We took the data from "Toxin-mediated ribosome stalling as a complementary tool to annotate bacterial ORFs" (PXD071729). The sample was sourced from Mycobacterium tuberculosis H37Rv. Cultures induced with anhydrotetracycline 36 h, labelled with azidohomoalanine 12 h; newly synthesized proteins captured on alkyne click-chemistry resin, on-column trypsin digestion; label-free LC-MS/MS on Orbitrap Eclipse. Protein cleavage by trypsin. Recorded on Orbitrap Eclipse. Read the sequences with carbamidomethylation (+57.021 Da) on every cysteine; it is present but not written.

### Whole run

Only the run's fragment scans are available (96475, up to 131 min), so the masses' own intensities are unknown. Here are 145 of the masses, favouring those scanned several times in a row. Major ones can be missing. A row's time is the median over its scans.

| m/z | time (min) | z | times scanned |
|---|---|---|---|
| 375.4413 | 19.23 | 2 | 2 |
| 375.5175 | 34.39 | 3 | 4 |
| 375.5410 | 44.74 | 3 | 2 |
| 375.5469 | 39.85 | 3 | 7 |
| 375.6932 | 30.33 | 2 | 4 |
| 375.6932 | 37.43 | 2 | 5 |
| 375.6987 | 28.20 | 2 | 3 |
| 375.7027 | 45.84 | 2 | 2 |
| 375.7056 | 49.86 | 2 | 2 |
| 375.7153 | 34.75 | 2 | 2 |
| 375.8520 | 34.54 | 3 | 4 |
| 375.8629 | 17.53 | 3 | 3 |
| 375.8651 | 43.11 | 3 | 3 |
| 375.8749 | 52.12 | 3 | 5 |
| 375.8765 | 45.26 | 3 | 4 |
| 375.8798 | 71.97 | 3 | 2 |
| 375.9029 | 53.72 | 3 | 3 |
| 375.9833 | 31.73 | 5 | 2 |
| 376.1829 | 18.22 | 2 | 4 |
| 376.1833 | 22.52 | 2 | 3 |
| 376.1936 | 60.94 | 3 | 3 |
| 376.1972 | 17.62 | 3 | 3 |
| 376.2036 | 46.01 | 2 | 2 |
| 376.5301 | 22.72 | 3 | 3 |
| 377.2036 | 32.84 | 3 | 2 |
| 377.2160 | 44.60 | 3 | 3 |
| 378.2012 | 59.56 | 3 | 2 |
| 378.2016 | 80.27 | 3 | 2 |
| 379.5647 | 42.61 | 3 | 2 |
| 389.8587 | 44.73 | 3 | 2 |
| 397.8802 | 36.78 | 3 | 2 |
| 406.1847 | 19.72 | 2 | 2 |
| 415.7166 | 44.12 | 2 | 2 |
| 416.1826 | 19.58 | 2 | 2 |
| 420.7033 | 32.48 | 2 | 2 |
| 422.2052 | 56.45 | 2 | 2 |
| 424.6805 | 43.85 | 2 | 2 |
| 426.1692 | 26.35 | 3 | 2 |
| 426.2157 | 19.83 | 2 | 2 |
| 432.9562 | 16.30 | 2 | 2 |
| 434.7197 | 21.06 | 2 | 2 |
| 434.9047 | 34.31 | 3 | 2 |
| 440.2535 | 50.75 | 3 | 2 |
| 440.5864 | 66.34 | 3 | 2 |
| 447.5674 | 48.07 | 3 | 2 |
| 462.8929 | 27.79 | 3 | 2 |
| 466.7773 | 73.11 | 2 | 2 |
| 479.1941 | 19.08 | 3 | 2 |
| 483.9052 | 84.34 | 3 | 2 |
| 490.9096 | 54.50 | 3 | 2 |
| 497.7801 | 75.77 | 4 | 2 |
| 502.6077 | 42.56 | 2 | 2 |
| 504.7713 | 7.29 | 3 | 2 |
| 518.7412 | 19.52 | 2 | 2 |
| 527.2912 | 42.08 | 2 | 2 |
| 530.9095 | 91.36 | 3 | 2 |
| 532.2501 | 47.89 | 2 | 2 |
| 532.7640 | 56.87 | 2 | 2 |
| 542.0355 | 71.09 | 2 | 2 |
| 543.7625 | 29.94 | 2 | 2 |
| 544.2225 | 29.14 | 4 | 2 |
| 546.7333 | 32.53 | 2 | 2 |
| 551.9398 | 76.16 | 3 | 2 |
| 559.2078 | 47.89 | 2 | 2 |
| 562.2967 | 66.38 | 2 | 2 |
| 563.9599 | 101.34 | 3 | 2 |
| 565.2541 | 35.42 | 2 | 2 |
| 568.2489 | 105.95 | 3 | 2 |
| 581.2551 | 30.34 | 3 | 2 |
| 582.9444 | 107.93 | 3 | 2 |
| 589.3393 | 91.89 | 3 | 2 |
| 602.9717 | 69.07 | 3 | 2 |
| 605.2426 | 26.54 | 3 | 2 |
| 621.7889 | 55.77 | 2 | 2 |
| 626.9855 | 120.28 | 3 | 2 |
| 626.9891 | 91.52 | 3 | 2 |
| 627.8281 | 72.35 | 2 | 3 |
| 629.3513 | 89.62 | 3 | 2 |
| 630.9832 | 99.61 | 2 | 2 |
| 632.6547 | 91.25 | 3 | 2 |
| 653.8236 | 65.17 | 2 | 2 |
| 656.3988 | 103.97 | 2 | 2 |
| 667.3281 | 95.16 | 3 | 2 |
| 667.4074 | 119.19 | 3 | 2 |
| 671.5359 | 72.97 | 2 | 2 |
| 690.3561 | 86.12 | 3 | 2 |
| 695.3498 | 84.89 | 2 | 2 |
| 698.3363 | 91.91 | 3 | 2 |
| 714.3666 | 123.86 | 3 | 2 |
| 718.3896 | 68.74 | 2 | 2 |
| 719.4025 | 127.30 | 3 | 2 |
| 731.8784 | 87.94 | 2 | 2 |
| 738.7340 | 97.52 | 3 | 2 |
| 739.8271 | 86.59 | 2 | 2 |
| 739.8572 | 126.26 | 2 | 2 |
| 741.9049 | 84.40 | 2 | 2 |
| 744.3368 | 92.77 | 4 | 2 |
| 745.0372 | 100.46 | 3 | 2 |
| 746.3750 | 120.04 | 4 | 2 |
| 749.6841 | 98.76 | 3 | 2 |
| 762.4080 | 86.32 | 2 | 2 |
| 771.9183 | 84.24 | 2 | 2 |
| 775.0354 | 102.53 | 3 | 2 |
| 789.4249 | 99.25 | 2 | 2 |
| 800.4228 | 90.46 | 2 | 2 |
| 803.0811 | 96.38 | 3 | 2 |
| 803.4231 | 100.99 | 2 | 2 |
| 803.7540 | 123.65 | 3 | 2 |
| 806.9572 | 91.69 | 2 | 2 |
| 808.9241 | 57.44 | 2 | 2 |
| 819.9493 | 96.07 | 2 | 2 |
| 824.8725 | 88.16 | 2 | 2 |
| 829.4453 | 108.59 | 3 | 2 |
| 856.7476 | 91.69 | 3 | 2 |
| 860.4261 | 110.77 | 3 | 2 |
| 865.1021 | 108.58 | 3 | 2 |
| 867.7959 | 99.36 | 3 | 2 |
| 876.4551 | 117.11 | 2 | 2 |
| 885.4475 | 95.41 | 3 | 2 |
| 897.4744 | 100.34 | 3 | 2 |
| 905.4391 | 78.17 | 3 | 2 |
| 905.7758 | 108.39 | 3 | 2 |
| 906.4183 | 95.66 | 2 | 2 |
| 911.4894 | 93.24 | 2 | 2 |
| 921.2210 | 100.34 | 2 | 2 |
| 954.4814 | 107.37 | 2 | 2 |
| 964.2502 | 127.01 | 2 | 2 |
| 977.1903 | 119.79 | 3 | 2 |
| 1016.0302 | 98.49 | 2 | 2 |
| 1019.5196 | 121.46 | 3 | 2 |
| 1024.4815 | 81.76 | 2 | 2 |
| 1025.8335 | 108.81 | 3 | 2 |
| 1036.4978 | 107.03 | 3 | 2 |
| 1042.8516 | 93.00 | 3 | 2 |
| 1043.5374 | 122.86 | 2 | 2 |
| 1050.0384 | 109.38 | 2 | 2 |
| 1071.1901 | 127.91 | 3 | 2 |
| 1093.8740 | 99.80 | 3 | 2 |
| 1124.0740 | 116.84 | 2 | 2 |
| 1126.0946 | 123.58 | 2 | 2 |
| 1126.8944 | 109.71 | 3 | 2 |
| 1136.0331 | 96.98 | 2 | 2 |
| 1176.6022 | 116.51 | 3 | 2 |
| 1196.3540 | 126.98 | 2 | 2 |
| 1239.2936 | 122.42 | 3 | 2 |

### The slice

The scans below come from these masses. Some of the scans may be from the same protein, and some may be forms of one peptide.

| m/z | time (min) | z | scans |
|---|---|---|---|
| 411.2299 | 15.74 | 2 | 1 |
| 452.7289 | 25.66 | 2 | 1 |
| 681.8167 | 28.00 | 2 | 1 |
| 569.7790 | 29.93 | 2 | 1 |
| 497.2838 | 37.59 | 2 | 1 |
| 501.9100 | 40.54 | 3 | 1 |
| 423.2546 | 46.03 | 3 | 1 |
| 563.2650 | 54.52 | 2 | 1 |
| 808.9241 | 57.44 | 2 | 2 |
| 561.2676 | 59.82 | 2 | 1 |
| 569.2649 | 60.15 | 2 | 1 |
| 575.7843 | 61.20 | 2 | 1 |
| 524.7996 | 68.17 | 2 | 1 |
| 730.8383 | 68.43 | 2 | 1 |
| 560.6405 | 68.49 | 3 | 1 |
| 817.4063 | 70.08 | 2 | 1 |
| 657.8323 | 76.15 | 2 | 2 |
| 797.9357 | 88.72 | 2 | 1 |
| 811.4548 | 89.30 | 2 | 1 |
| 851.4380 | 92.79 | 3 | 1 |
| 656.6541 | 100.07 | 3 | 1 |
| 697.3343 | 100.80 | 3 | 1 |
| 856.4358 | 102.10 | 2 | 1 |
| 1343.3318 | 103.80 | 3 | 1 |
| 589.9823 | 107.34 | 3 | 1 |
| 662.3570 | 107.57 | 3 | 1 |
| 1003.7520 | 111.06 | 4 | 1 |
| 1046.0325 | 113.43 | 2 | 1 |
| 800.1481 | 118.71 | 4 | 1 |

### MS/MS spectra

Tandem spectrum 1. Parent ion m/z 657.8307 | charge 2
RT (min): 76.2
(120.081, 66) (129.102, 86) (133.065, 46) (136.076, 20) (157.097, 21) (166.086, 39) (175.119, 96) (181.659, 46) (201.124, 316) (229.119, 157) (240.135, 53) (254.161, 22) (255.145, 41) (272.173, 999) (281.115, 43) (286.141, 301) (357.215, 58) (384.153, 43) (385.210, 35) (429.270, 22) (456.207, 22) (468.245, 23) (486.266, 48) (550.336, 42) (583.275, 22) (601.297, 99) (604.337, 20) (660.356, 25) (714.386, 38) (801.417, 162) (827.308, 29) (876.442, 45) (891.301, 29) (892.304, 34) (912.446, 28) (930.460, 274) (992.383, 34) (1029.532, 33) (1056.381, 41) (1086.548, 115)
Candidate peptides: {"DLGVESIDVDPR": 0.99}
Source protein: Purine nucleoside phosphorylase Rv2149c (Rv2149c, P9WKD5)
Peak annotations:
272.17 → y(2)
201.12 → a(2)
286.14 → b(3)
930.46 → y(8)
801.42 → y(7)
229.12 → b(2)
1086.55 → y(10)
601.30 → y(5)
175.12 → y(1)
129.10 → internal-GV-CO
357.22 → a(4)
486.27 → y(4)
255.15 → y(2)-NH3
714.39 → y(6)
385.21 → b(4)
1029.53 → y(9)
912.45 → y(8)-H2O
254.16 → y(2)-H2O
583.28 → b(6)-H2O
157.10 → internal-GV

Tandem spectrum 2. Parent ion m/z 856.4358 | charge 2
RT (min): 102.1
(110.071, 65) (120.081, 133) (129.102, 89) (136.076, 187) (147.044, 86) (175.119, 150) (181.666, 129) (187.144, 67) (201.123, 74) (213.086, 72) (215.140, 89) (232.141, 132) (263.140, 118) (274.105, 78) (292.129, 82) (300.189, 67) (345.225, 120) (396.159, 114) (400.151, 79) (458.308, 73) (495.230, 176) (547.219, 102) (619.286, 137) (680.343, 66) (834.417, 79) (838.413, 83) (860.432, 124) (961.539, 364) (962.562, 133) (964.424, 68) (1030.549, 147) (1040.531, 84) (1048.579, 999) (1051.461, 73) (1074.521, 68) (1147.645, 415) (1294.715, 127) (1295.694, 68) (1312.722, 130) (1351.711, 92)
Candidate peptides: {"TGDSGFVSGGELFIIGR": 0.99}
Source protein: Probable fatty-acid-AMP ligase FadD24 (Fatty-acid-AMP synthetase) (Fatty-acid-AMP synthase) (fadD24, O53903)
Peak annotations:
1048.58 → y(10)
1147.65 → y(11)
961.54 → y(9)
175.12 → y(1)
120.08 → immonium F
232.14 → y(2)
1294.72 → y(12)
345.23 → y(3)
547.22 → b(6)-H2O
292.13 → internal-SGF
400.15 → b(5)-H2O
274.11 → b(3)
458.31 → y(4)

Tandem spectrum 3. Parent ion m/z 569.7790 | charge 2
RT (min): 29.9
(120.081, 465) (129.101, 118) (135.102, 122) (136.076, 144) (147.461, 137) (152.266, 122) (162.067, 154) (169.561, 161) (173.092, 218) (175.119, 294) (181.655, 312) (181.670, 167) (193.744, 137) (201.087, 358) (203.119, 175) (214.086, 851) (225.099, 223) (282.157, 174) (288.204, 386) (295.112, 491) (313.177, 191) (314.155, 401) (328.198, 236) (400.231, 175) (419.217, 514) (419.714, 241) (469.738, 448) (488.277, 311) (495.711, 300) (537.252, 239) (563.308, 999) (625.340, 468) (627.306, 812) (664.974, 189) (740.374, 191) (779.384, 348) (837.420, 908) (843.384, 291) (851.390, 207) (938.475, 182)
Candidate peptides: {"AETPDHAELR": 0.99}
Source protein: Probable PhiRv1 phage protein (Rv1580c, O06610)
Peak annotations:
837.42 → y(7)
419.22 → y(7)^2
625.34 → y(5)
469.74 → y(8)^2
288.20 → y(2)
201.09 → b(2)
488.28 → y(4)
175.12 → y(1)
173.09 → a(2)
740.37 → y(6)
313.18 → y(5)^2
938.48 → y(8)

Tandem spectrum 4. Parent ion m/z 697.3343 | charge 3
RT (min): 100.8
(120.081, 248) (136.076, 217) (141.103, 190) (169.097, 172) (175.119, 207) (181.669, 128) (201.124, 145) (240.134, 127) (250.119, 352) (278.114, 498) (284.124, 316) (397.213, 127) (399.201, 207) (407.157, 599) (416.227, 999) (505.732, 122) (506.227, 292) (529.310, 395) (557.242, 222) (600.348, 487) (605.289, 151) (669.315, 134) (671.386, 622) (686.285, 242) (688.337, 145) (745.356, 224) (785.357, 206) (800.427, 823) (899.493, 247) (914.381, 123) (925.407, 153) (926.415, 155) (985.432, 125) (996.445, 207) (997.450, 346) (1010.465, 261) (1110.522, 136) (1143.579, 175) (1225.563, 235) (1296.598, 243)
Candidate peptides: {"NYEVPAAMADEVEAALPGSR": 0.99}
Source protein: Purine nucleoside phosphorylase Rv2149c (Rv2149c, P9WKD5)
Peak annotations:
416.23 → y(4)
800.43 → y(8)
671.39 → y(7)
407.16 → b(3)
278.11 → b(2)
600.35 → y(6)
529.31 → y(5)
250.12 → a(2)
506.23 → b(4)
899.49 → y(9)
745.36 → b(7)
557.24 → internal-PAAMAD
136.08 → immonium Y
399.20 → y(4)-NH3
175.12 → y(1)
141.10 → internal-PA-CO
169.10 → internal-PA
240.13 → internal-PAA

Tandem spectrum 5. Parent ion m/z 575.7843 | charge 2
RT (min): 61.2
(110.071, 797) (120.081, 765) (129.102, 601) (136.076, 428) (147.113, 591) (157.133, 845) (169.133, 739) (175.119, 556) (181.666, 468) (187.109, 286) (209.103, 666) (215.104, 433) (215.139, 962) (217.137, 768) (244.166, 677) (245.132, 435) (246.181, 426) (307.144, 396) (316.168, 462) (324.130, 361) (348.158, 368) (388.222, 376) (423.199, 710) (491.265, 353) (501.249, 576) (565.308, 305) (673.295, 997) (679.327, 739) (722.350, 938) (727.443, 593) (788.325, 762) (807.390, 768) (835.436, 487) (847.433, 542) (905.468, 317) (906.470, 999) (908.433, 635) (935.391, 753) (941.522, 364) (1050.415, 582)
Candidate peptides: {"ELTGAGMLACK": 0.99}
Source protein: Elongation factor Ts (tsf, P9WNM1)
Peak annotations:
215.14 → a(2)
807.39 → y(8)
679.33 → y(6)
908.43 → y(9)
129.10 → y(1)-H2O
147.11 → y(1)
307.14 → y(2)
491.27 → y(4)
Another precursor seems to contribute: VDFDGDYYR [z=2] - y(1) 175.12, b(2) 215.10, y(3) 501.25, y(5) 673.30, y(6) 788.33, y(7) 935.39, y(8) 1050.42

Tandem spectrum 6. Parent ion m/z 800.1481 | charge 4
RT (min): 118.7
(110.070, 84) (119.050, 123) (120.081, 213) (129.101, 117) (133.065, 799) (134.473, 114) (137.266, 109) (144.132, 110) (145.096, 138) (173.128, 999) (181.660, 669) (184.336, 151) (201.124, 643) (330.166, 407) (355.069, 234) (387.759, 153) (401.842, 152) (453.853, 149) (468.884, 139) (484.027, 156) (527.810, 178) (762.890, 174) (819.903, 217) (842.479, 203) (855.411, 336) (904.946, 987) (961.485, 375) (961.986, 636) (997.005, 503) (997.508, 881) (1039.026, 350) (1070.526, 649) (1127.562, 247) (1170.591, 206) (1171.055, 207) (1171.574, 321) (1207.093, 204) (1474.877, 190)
Candidate peptides: {"TVEVTADAASIM[Oxidation]AIVADIERYPEW[Trp->Kynurenin]NEGVK": 0.30}
Source protein: Conserved protein TB18.5 (TB18.5, L7N657), if the peptide is right
Peak annotations:
173.13 → a(2)
904.95 → y(15)^2
997.51 → y(17)^2 iso1
1070.53 → y(18)^2
201.12 → b(2)
961.99 → y(16)^2 iso1
997.01 → y(17)^2
330.17 → b(3)
961.49 → y(16)^2
855.41 → y(14)^2
1170.59 → y(20)^2
129.10 → y(1)-H2O

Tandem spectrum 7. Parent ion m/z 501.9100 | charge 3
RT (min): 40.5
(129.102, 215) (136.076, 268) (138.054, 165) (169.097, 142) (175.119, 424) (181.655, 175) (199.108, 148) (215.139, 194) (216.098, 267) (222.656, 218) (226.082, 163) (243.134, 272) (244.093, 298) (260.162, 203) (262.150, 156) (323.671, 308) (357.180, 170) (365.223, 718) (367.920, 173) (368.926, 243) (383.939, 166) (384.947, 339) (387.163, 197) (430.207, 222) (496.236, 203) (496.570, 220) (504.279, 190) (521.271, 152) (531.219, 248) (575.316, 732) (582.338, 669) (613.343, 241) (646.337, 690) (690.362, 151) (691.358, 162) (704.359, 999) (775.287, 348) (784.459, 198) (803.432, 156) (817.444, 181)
Candidate peptides: {"RGDSDEDVADRLR": 0.90}
Source protein: Probable fatty-acid-AMP ligase FadD24 (Fatty-acid-AMP synthetase) (Fatty-acid-AMP synthase) (fadD24, O53903)
Peak annotations:
365.22 → y(6)^2
175.12 → y(1)
775.29 → b(7)
531.22 → b(5)
613.34 → y(5)-NH3
496.57 → prec-NH3^3 iso1
222.66 → y(3)^2
496.24 → prec-NH3^3
Another precursor seems to contribute: ADIEATEVR [z=2] - y(4) 504.28, y(5) 575.32, y(6) 704.36, y(7) 817.44

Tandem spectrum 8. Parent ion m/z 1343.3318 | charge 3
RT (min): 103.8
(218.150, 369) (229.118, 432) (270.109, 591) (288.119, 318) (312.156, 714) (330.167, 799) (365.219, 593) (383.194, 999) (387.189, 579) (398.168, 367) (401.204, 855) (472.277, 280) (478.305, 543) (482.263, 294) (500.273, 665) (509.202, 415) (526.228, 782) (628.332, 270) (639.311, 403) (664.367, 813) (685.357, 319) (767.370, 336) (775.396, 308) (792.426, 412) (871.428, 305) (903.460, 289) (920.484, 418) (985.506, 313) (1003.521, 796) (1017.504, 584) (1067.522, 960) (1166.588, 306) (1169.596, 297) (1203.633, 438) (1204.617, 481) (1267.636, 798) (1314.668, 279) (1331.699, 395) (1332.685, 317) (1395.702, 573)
Candidate peptides: {"LDTAVQGIEGTYIHAVYYPGENQIQTVM[Oxidation]QQGELFAK": 0.90}
Source protein: Conserved protein TB18.5 (TB18.5, L7N657)
Peak annotations:
383.19 → b(4)-H2O
1067.52 → y(9)
401.20 → b(4)
664.37 → y(6)
330.17 → b(3)
1267.64 → y(11)
1003.52 → y(9)-CH4SO
526.23 → internal-PGENQ
312.16 → b(3)-H2O
500.27 → b(5)
365.22 → y(3)
270.11 → internal-DTA-H2O
1017.50 → y(18)^2
387.19 → internal-DTAV
1395.70 → y(12)
478.31 → y(4)
1203.63 → y(11)-CH4SO
229.12 → b(2)
920.48 → y(8)
792.43 → y(7)
639.31 → internal-PGENQI
1331.70 → y(12)-CH4SO
218.15 → y(2)
398.17 → internal-PGEN
685.36 → b(7)
288.12 → internal-DTA
985.51 → y(18)-CH4SO^2
775.40 → y(7)-NH3
1166.59 → y(10)
482.26 → b(5)-H2O
903.46 → y(8)-NH3
472.28 → a(5)
628.33 → b(6)

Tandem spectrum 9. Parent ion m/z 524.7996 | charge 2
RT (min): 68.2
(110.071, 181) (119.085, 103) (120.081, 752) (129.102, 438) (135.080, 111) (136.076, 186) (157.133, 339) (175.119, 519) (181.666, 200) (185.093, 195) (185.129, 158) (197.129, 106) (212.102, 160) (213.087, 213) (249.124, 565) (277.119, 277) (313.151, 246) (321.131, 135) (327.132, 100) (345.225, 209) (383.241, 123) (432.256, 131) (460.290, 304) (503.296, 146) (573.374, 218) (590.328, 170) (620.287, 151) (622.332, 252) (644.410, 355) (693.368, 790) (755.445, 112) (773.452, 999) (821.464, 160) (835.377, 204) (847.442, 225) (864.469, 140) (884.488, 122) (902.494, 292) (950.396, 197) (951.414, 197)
Candidate peptides: {"ARKAPQYSK": 0.50}
Source protein: Small ribosomal subunit protein uS9 (rpsI, P9WH25), if the peptide is right
Peak annotations:
693.37 → y(6)
129.10 → y(1)-H2O
902.49 → b(8)
622.33 → y(5)
136.08 → immonium Y
821.46 → y(7)
884.49 → b(8)-H2O

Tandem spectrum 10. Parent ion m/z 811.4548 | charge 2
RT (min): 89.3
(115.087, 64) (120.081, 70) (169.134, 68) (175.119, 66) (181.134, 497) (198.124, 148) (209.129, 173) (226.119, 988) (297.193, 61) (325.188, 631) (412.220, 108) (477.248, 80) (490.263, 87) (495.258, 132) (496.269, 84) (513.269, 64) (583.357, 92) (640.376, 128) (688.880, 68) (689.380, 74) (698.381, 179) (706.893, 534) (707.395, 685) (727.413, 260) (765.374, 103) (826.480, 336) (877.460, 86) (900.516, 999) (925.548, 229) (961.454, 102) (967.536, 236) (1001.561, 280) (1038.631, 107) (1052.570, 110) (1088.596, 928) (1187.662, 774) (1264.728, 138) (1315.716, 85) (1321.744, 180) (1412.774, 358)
Candidate peptides: unassigned
Seems to contain ions of: TTVGPELVVSGPPLTR [z=2] - y(1) 175.12, y(5) 583.36, y(6) 640.38, y(7) 727.41, y(8) 826.48, y(9) 925.55, y(10) 1038.63, y(12) 1264.73, y(13) 1321.74

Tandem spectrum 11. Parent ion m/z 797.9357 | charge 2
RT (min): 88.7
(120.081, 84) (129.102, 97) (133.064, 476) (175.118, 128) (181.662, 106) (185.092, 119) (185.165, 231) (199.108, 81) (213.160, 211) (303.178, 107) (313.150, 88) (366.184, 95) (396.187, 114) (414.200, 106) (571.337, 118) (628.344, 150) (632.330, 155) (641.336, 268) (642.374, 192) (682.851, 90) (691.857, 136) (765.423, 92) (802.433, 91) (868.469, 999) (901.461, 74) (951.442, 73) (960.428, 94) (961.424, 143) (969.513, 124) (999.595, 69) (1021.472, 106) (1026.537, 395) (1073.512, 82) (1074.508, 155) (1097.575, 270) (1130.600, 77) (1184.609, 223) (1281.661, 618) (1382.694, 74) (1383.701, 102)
Candidate peptides: {"IVTPSAGTPEAPWLR": 0.99}
Source protein: Probable fatty-acid-AMP ligase FadD24 (Fatty-acid-AMP synthetase) (Fatty-acid-AMP synthase) (fadD24, O53903)
Peak annotations:
868.47 → y(7)
1281.66 → y(12)
1026.54 → y(9)
1097.58 → y(10)
641.34 → y(12)^2
185.17 → a(2)
1184.61 → y(11)
213.16 → b(2)
642.37 → y(5)
632.33 → y(12)-H2O^2
691.86 → y(13)^2
175.12 → y(1)
969.51 → y(8)
185.09 → internal-PS
571.34 → y(4)
414.20 → internal-PSAGT
682.85 → y(13)-H2O^2
313.15 → internal-PSAG
199.11 → internal-TP

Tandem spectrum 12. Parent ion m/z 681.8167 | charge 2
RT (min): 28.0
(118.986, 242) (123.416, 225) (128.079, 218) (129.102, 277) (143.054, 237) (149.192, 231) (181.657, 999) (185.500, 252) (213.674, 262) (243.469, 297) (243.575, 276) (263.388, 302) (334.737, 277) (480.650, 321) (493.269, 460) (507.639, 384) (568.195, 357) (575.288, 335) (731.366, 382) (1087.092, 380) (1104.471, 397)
Candidate peptides: {"KEDEEGVAEAER selected as M+1": 0.80}
Source protein: ESX-1 secretion-associated protein EspE (espE, P9WJD3), if the peptide is right
Peak annotations:
1104.47 → y(10)
731.37 → y(7)
575.29 → y(5)

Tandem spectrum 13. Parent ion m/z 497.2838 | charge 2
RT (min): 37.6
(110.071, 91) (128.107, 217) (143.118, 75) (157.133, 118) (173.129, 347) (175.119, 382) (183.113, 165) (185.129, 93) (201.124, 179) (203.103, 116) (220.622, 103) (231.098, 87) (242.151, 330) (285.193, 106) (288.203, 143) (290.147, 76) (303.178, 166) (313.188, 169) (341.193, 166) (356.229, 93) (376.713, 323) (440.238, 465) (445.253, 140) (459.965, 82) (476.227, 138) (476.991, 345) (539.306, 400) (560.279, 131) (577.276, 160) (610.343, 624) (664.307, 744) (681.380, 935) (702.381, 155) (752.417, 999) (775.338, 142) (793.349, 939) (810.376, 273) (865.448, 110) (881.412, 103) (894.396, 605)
Candidate peptides: {"AGIAAAVHAGR": 0.99}
Source protein: Purine nucleoside phosphorylase Rv2149c (Rv2149c, P9WKD5)
Peak annotations:
752.42 → y(8)
681.38 → y(7)
610.34 → y(6)
440.24 → y(4)
539.31 → y(5)
175.12 → y(1)
242.15 → b(3)
376.71 → y(8)^2
313.19 → b(4)
341.19 → y(7)^2
303.18 → y(3)
157.13 → internal-IA-CO
285.19 → a(4)
185.13 → internal-IA
110.07 → immonium H
Another precursor seems to contribute: VTESTWDR [z=2] - b(2) 201.12, y(2) 290.15, y(3) 476.23, y(4) 577.28, y(5) 664.31, y(6) 793.35, y(7) 894.40

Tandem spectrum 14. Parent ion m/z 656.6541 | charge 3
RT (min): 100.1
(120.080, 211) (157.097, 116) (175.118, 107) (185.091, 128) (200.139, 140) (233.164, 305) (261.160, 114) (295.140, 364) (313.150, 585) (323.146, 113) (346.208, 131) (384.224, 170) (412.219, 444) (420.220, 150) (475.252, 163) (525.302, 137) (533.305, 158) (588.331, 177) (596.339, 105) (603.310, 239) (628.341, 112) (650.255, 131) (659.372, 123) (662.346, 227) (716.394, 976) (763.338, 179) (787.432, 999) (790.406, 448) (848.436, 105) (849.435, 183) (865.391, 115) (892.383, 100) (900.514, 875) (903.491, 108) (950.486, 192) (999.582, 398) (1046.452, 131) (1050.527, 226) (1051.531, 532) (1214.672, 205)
Candidate peptides: {"NHAPDDIEATIQEITSGR selected as M+1": 0.99}
Source protein: Probable fatty-acid-AMP ligase FadD24 (Fatty-acid-AMP synthetase) (Fatty-acid-AMP synthase) (fadD24, O53903)
Peak annotations:
790.41 → y(7)
662.35 → y(6)
763.34 → b(7)
533.31 → y(5)
420.22 → y(4)
1046.45 → b(10)-H2O
650.26 → b(6)
323.15 → b(3)
903.49 → y(8)
175.12 → y(1)
892.38 → b(8)

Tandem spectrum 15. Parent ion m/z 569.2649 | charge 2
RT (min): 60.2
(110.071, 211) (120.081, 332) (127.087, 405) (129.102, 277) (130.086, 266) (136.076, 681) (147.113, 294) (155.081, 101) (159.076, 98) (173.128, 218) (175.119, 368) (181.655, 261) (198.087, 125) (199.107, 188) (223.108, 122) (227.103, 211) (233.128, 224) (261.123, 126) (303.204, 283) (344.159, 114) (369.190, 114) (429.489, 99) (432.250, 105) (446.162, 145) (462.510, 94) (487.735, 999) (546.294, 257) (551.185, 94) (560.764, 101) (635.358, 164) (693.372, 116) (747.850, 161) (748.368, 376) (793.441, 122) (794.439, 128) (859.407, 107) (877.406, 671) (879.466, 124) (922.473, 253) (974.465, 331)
Candidate peptides: {"YPEW[Oxidation]NEGVK": 0.90}
Source protein: Conserved protein TB18.5 (TB18.5, L7N657)
Peak annotations:
487.74 → y(8)^2
136.08 → immonium Y
877.41 → y(7)
748.37 → y(6)
974.47 → y(8)
147.11 → y(1)
303.20 → y(3)
129.10 → y(1)-H2O
130.09 → y(1)-NH3
546.29 → y(5)
233.13 → a(2)
227.10 → internal-PE
199.11 → internal-PE-CO
261.12 → b(2)
859.41 → y(7)-H2O
432.25 → y(4)

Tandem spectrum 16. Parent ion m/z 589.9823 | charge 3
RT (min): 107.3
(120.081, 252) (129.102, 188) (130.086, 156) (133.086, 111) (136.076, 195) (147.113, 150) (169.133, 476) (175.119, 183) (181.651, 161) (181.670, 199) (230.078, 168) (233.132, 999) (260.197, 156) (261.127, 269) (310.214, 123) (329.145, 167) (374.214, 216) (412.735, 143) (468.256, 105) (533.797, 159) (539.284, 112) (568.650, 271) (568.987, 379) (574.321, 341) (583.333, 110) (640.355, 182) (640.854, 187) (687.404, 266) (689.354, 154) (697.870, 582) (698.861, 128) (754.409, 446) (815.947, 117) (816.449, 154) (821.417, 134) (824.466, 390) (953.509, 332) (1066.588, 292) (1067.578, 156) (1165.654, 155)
Candidate peptides: {"M[Oxidation]LLN[Deamidated]NVLEHLAENLK": 0.70, "M[Oxidation]LLNN[Deamidated]VLEHLAENLK": 0.30}
These differ only in where the modification sits.
Source protein: Conserved protein TB18.5 (TB18.5, L7N657)
Peak annotations for the leading candidate:
233.13 → a(2)
697.87 → y(12)^2
754.41 → y(13)^2
824.47 → y(7)
568.99 → prec-CH4SO^3 iso1
574.32 → y(5)
953.51 → y(8)
1066.59 → y(9)
568.65 → prec-CH4SO^3
261.13 → b(2)
687.40 → y(6)
374.21 → b(3)
129.10 → y(1)-H2O
640.85 → y(11)^2 iso1
640.36 → y(11)^2
230.08 → internal-N[Deamidated]N
329.15 → internal-N[Deamidated]NV
533.80 → y(9)^2
260.20 → y(2)
130.09 → y(1)-NH3
1165.65 → y(10)
689.35 → y(12)-NH3^2
147.11 → y(1)
412.74 → y(7)^2
310.21 → b(3)-CH4SO
539.28 → b(5)-CH4SO
583.33 → y(10)^2
468.26 → y(8)-H2O^2

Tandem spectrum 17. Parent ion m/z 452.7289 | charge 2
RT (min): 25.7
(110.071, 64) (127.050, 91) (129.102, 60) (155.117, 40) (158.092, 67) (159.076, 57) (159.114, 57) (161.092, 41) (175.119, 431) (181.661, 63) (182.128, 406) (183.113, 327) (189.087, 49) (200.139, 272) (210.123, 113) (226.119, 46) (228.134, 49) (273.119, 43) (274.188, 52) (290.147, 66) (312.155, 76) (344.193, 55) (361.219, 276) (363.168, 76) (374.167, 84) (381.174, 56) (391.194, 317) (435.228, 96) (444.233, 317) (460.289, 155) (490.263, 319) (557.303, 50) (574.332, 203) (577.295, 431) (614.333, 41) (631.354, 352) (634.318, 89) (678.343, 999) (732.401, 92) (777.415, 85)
Candidate peptides: {"GDTGNVSVR": 0.99}
Source protein: Purine nucleoside phosphorylase Rv2149c (Rv2149c, P9WKD5)
Peak annotations:
175.12 → y(1)
631.35 → y(6)
361.22 → y(3)
574.33 → y(5)
460.29 → y(4)
732.40 → y(7)
158.09 → y(1)-NH3
344.19 → y(3)-NH3
274.19 → y(2)
557.30 → y(5)-NH3
273.12 → internal-TGN
Another precursor seems to contribute: QVTSVTDR [z=2] - b(2) 228.13, y(2) 290.15, y(3) 391.19, y(4) 490.26, y(5) 577.30, y(6) 678.34, y(7) 777.42

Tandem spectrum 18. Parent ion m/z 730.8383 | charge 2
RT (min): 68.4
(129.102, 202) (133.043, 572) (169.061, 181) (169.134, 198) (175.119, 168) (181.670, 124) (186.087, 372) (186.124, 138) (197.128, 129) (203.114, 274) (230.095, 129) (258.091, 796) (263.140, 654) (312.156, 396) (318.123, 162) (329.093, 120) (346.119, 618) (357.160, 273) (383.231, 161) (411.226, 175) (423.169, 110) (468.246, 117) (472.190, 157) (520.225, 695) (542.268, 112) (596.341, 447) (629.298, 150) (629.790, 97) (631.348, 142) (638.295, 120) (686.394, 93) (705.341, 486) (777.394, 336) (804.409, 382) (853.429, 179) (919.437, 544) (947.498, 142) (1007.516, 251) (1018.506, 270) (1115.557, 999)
Candidate peptides: {"ANCPVDVGKPCPF": 0.99}
Source protein: Probable PhiRv1 phage protein (Rv1580c, O06610)
Peak annotations:
1115.56 → y(10)
258.09 → internal-CP
520.23 → y(4)
263.14 → y(2)
346.12 → b(3)
133.04 → immonium C(cam)
919.44 → y(8)
705.34 → y(6)
596.34 → internal-PVDVGK
312.16 → internal-PVD
804.41 → y(7)
186.09 → b(2)
357.16 → internal-CPV
1018.51 → y(9)
169.13 → internal-PV-CO
169.06 → b(2)-NH3
411.23 → internal-PVDV
318.12 → a(3)
472.19 → internal-CPVD
629.30 → y(11)-H2O^2
186.12 → internal-GK
197.13 → internal-PV
230.10 → internal-CP-CO
638.30 → y(11)^2
329.09 → b(3)-NH3
468.25 → internal-PVDVG
423.17 → y(3)
629.79 → y(11)-NH3^2

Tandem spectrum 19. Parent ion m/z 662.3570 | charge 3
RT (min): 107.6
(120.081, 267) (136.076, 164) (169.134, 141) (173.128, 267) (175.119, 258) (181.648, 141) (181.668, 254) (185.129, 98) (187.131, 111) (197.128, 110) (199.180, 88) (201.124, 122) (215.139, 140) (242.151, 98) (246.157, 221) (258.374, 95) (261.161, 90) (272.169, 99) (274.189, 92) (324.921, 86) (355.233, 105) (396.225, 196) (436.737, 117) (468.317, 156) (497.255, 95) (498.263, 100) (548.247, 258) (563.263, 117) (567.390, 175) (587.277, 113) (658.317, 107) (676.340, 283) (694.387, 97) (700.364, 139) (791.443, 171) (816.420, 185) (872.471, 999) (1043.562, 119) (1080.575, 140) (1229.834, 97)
Candidate peptides: {"LALAVVTADCVPVLMADAR": 0.90}
Source protein: Purine nucleoside phosphorylase Rv2149c (Rv2149c, P9WKD5)
Peak annotations:
872.47 → y(8)
676.34 → y(6)
175.12 → y(1)
246.16 → y(2)
567.39 → b(6)
468.32 → b(5)
563.26 → y(5)
436.74 → y(8)^2
355.23 → internal-ALAV
185.13 → b(2)

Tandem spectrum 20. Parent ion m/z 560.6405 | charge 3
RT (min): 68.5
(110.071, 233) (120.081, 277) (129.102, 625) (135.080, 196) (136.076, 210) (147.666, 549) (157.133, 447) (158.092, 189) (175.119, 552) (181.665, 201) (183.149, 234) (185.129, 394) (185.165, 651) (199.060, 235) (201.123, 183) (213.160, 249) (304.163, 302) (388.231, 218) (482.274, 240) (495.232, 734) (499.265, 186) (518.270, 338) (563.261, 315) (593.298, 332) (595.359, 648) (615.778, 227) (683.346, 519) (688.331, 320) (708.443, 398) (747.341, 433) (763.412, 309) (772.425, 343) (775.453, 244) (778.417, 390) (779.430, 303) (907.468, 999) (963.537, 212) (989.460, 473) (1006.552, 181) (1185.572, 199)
Candidate peptides: {"IAVPLPVPHAGAHDER selected as M+1": 0.80}
Source protein: Probable fatty-acid-AMP ligase FadD24 (Fatty-acid-AMP synthetase) (Fatty-acid-AMP synthase) (fadD24, O53903), if the peptide is right
Peak annotations:
495.23 → y(9)^2
175.12 → y(1)
989.46 → y(9)
157.13 → a(2)
185.13 → b(2)
593.30 → y(11)^2
304.16 → y(2)
110.07 → immonium H
1185.57 → y(11)
158.09 → y(1)-NH3

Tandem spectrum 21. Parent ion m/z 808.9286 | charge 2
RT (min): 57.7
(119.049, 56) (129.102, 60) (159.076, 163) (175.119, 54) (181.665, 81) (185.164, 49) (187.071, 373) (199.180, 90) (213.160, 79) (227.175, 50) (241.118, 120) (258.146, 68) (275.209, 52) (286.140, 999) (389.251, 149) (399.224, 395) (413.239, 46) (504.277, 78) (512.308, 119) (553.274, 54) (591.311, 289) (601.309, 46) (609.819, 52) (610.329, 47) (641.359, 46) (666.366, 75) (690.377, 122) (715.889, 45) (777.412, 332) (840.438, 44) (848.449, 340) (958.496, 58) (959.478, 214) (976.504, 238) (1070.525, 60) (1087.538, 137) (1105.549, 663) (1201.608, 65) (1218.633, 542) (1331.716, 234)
Candidate peptides: {"DAVLLEQASVSDNKK": 0.99}
Source protein: Elongation factor Ts (tsf, P9WNM1)
Peak annotations:
286.14 → b(3)
1105.55 → y(10)
1218.63 → y(11)
399.22 → b(4)
187.07 → b(2)
848.45 → y(8)
777.41 → y(7)
591.31 → y(5)
976.50 → y(9)
1331.72 → y(12)
959.48 → y(9)-NH3
159.08 → a(2)
389.25 → y(3)
1087.54 → y(10)-H2O
690.38 → y(6)
512.31 → b(5)
199.18 → internal-LL-CO
213.16 → internal-VL
504.28 → y(4)
666.37 → y(12)^2
258.15 → a(3)
1201.61 → y(11)-NH3
129.10 → y(1)-H2O
958.50 → y(9)-H2O
553.27 → y(10)^2
275.21 → y(2)
609.82 → y(11)^2
227.18 → internal-LL
185.16 → internal-VL-CO
601.31 → y(11)-NH3^2
715.89 → y(13)^2
840.44 → b(8)

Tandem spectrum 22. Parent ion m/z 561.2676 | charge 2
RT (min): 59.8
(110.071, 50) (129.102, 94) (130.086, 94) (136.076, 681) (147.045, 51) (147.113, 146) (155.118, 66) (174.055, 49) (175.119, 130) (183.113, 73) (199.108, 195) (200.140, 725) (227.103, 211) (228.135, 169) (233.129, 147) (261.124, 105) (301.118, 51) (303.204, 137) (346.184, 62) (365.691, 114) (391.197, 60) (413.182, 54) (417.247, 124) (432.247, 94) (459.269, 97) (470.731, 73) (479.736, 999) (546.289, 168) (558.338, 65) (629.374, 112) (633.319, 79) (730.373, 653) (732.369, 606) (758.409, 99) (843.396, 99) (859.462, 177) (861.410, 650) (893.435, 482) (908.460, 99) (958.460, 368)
Against scan 15, this peptide measures about 15.99 Da lighter. The peaks in common include scan 15's b(2), y(1), y(3), y(4) and y(5). Shifted by that mass, divided by the ion's charge: that scan's y(6) to 732.37, y(7) to 861.41, y(8) to 958.46, y(8)^2 to 479.74.
Candidate peptides: {"YPEWNEGVK": 0.99}
Source protein: Conserved protein TB18.5 (TB18.5, L7N657)
Peak annotations:
479.74 → y(8)^2
136.08 → immonium Y
861.41 → y(7)
732.37 → y(6)
958.46 → y(8)
227.10 → internal-PE
199.11 → internal-PE-CO
546.29 → y(5)
233.13 → a(2)
147.11 → y(1)
303.20 → y(3)
261.12 → b(2)
843.40 → y(7)-H2O
432.25 → y(4)
130.09 → y(1)-NH3
129.10 → y(1)-H2O
470.73 → y(8)-H2O^2
413.18 → internal-PEW
Another precursor seems to contribute: NIYPTDIER [z=2] - y(1) 175.12, b(2) 228.14, b(3) 391.20, y(3) 417.25, y(5) 633.32, y(6) 730.37, y(7) 893.44

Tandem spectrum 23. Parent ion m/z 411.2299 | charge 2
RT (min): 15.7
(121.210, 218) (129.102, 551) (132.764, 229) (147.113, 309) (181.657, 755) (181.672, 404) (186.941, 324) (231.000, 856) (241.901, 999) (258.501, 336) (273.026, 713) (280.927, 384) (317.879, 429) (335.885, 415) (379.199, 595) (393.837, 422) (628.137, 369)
Candidate peptides: unassigned

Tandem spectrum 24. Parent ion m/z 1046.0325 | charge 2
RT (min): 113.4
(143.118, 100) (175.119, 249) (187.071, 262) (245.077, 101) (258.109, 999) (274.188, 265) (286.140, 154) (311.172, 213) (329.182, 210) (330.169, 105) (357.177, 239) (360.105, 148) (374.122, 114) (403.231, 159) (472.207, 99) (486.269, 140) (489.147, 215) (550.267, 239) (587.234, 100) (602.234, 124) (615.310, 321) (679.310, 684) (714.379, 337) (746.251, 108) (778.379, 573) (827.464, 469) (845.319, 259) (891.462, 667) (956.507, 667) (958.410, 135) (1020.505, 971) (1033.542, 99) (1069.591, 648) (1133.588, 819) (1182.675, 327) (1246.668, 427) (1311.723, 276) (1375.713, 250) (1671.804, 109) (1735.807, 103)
Candidate peptides: {"TVEVTADAASIM[Oxidation]AIVADIER": 0.60}
Source protein: Conserved protein TB18.5 (TB18.5, L7N657), if the peptide is right
Peak annotations:
1311.72 → y(13)-CH4SO
1375.71 → y(13)
175.12 → y(1)
330.17 → b(3)
1033.54 → y(9)
Another precursor seems to contribute: ADAVDDEELLELVEM[Oxidation]EVR [z=2] - b(2) 187.07, b(3) 258.11, y(2) 274.19, b(4) 357.18, y(3) 403.23, b(5) 472.21, y(4) 550.27, b(6) 587.23, y(5) 679.31, y(6) 778.38, b(8) 845.32, y(7) 891.46, y(8) 1020.51, y(9) 1133.59, y(10) 1246.67

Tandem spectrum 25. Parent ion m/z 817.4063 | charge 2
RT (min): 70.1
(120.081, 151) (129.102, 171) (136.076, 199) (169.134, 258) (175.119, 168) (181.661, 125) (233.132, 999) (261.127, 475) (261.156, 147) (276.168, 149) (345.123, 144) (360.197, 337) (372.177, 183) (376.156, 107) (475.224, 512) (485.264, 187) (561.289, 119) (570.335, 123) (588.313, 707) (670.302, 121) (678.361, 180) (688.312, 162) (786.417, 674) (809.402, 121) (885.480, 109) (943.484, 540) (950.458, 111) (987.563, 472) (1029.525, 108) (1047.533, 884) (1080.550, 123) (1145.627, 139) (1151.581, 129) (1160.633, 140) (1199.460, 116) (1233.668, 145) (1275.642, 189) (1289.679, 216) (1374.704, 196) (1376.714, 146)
Candidate peptides: {"CPSGSGTPLVSYGVPR": 0.90}
Source protein: Probable fatty-acid-AMP ligase FadD24 (Fatty-acid-AMP synthetase) (Fatty-acid-AMP synthase) (fadD24, O53903)
Peak annotations:
987.56 → y(9)
1289.68 → y(13)
136.08 → immonium Y
678.36 → y(6)
175.12 → y(1)
1376.71 → y(14)
345.12 → b(3)
1145.63 → y(11)
Another precursor seems to contribute: M[Oxidation]IVDLPDTTTTAVNK [z=2] - b(2) 261.13, y(2) 261.16, b(3) 360.20, b(4) 475.22, y(10) 1047.53, y(12) 1275.64, y(13) 1374.70

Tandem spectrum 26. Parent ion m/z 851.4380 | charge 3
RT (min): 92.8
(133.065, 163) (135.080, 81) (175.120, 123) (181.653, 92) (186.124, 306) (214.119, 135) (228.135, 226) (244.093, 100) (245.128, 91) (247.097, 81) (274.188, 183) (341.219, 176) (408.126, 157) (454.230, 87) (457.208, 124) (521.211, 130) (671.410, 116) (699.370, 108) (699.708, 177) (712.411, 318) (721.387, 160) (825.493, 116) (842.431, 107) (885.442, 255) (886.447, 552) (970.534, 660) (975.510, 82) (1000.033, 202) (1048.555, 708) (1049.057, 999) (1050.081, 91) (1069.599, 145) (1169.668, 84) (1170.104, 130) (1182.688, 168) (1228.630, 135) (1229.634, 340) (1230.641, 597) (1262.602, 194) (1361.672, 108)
Candidate peptides: {"NVNEPPEIVDFESEKLPAGQAIR": 0.90}
Source protein: Probable fatty-acid-AMP ligase FadD24 (Fatty-acid-AMP synthetase) (Fatty-acid-AMP synthase) (fadD24, O53903)
Peak annotations:
1049.06 → y(19)^2 iso1
1048.56 → y(19)^2
712.41 → y(7)
186.12 → a(2)
1000.03 → y(18)^2
214.12 → b(2)
1170.10 → y(21)^2
457.21 → b(4)
175.12 → y(1)
825.49 → y(8)
1169.67 → y(11)

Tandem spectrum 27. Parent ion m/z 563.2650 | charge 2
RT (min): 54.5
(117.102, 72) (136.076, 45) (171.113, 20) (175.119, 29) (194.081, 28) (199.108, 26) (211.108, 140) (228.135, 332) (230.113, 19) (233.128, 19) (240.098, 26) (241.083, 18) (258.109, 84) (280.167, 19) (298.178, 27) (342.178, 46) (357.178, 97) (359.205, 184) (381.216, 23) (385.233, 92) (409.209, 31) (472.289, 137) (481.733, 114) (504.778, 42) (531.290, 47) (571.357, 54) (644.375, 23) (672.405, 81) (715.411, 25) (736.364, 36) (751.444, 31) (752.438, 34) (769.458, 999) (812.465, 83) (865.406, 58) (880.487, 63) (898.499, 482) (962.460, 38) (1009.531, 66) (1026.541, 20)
Candidate peptides: unidentified

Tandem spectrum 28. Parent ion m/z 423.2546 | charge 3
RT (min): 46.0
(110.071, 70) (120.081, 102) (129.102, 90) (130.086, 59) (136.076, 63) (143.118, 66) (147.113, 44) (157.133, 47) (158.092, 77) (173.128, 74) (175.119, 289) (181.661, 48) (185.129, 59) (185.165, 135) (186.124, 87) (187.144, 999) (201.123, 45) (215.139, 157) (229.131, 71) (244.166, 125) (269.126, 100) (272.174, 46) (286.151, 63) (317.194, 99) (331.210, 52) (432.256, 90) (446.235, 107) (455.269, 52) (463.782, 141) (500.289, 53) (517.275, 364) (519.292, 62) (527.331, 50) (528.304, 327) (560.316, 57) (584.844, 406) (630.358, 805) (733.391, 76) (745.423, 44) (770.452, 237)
Candidate peptides: {"VLERPIQTVGR": 0.99}
Source protein: Small ribosomal subunit protein uS9 (rpsI, P9WH25)
Peak annotations:
584.84 → y(10)^2
528.30 → y(9)^2
175.12 → y(1)
770.45 → y(7)
463.78 → y(8)^2
185.17 → a(2)
432.26 → y(4)
158.09 → y(1)-NH3
560.32 → y(5)
331.21 → y(3)
455.27 → y(8)-NH3^2

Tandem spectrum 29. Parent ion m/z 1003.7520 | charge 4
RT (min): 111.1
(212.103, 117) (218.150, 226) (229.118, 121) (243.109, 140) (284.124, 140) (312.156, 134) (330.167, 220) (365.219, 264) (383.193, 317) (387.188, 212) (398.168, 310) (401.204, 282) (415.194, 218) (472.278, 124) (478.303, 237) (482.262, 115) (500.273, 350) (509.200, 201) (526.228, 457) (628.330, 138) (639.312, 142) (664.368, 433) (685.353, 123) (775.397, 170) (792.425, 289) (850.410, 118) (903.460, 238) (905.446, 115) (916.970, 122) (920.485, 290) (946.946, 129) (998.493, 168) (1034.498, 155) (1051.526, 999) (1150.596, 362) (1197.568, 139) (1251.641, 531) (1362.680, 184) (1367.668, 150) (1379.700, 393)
Against scan 8, this peptide measures about 15.99 Da lighter. The peaks in common include that scan's b(6), b(7), y(2), y(3), y(4), y(6), y(7) and y(8). Shifted by that mass: scan 8's y(9) to 1051.53, y(10) to 1150.60, y(11) to 1251.64, y(12) to 1379.70.
Candidate peptides: {"LDTAVQGIEGTYIHAVYYPGENQIQTVMQQGELFAK": 0.90}
Source protein: Conserved protein TB18.5 (TB18.5, L7N657)
Peak annotations:
1051.53 → y(9)
1251.64 → y(11)
526.23 → internal-PGENQ
664.37 → y(6)
1379.70 → y(12)
1150.60 → y(10)
500.27 → b(5)
383.19 → b(4)-H2O
398.17 → internal-PGEN
920.49 → y(8)
792.43 → y(7)
401.20 → b(4)
365.22 → y(3)
903.46 → y(8)-NH3
478.30 → y(4)
218.15 → y(2)
330.17 → b(3)
387.19 → internal-DTAV
1362.68 → y(12)-NH3
775.40 → y(7)-NH3
1034.50 → y(9)-NH3
639.31 → internal-PGENQI
284.12 → internal-PGE
243.11 → internal-NQ
628.33 → b(6)
312.16 → b(3)-H2O
472.28 → a(5)
685.35 → b(7)
229.12 → b(2)
482.26 → b(5)-H2O

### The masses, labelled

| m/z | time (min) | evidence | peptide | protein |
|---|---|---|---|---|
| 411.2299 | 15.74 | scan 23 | unknown | - |
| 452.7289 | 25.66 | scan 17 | GDTGNVSVR | Rv2149c |
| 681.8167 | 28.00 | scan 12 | KEDEEGVAEAER selected as M+1 (uncertain) | espE, if the peptide is right |
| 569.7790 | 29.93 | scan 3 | AETPDHAELR | Probable PhiRv1 phage protein (O06610) |
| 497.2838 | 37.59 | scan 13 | AGIAAAVHAGR | Rv2149c |
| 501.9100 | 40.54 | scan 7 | RGDSDEDVADRLR | fadD24 |
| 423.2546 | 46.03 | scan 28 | VLERPIQTVGR | rpsI |
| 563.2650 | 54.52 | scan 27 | unknown | - |
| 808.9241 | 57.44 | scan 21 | DAVLLEQASVSDNKK | tsf |
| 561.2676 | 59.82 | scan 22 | YPEWNEGVK | TB18.5 |
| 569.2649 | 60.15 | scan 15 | YPEW[Oxidation]NEGVK | TB18.5 |
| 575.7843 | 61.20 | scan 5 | ELTGAGMLACK | tsf |
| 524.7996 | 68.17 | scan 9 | ARKAPQYSK (uncertain) | rpsI, if the peptide is right |
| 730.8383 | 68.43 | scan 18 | ANCPVDVGKPCPF | Probable PhiRv1 phage protein (O06610) |
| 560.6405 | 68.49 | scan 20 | IAVPLPVPHAGAHDER selected as M+1 (uncertain) | fadD24, if the peptide is right |
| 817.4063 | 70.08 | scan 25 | CPSGSGTPLVSYGVPR | fadD24 |
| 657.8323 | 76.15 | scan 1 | DLGVESIDVDPR | Rv2149c |
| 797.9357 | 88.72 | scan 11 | IVTPSAGTPEAPWLR | fadD24 |
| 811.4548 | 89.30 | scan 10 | unknown | - |
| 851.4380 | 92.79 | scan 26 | NVNEPPEIVDFESEKLPAGQAIR | fadD24 |
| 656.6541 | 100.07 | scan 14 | NHAPDDIEATIQEITSGR selected as M+1 | fadD24 |
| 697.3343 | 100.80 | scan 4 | NYEVPAAMADEVEAALPGSR | Rv2149c |
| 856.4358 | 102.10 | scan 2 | TGDSGFVSGGELFIIGR | fadD24 |
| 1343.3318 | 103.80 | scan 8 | LDTAVQGIEGTYIHAVYYPGENQIQTVM[Oxidation]QQGELFAK | TB18.5 |
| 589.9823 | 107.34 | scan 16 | M[Oxidation]LLN[Deamidated]NVLEHLAENLK (site uncertain) | TB18.5 |
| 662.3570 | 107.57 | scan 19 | LALAVVTADCVPVLMADAR | Rv2149c |
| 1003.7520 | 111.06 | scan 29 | LDTAVQGIEGTYIHAVYYPGENQIQTVMQQGELFAK | TB18.5 |
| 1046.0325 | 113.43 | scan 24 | TVEVTADAASIM[Oxidation]AIVADIER (uncertain) | TB18.5, if the peptide is right |
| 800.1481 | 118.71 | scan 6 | TVEVTADAASIM[Oxidation]AIVADIERYPEW[Trp->Kynurenin]NEGVK (only a guess) | TB18.5, if the peptide is right |

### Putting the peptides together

- Scans 1, 4, 13, 17 and 19: 5 peptides of Purine nucleoside phosphorylase Rv2149c (Rv2149c, P9WKD5). These scans cover residues 11-19, 105-134, 171-190 and 212-223 of its 250 residues.
- Scans 2, 7, 11, 14, 25 and 26: 6 peptides of Probable fatty-acid-AMP ligase FadD24 (Fatty-acid-AMP synthetase) (Fatty-acid-AMP synthase) (fadD24, O53903). These scans cover residues 347-385, 434-465, 476-493 and 516-528 of its 584 residues. Scan 20 may belong here too.
- Scans 3 and 18: 2 peptides of Probable PhiRv1 phage protein (Rv1580c, O06610). These scans cover residues 2-11 and 60-72 of its 90 residues.
- Scans 5 and 21: 2 peptides of Elongation factor Ts (tsf, P9WNM1). These scans cover residues 14-24 and 233-247 of its 271 residues.
- Scans 8, 15, 16, 22 and 29: 3 peptides of Conserved protein TB18.5 (TB18.5, L7N657). These scans cover residues 42-50, 68-103 and 138-152 of its 161 residues. Scans 6 and 24 may belong here too.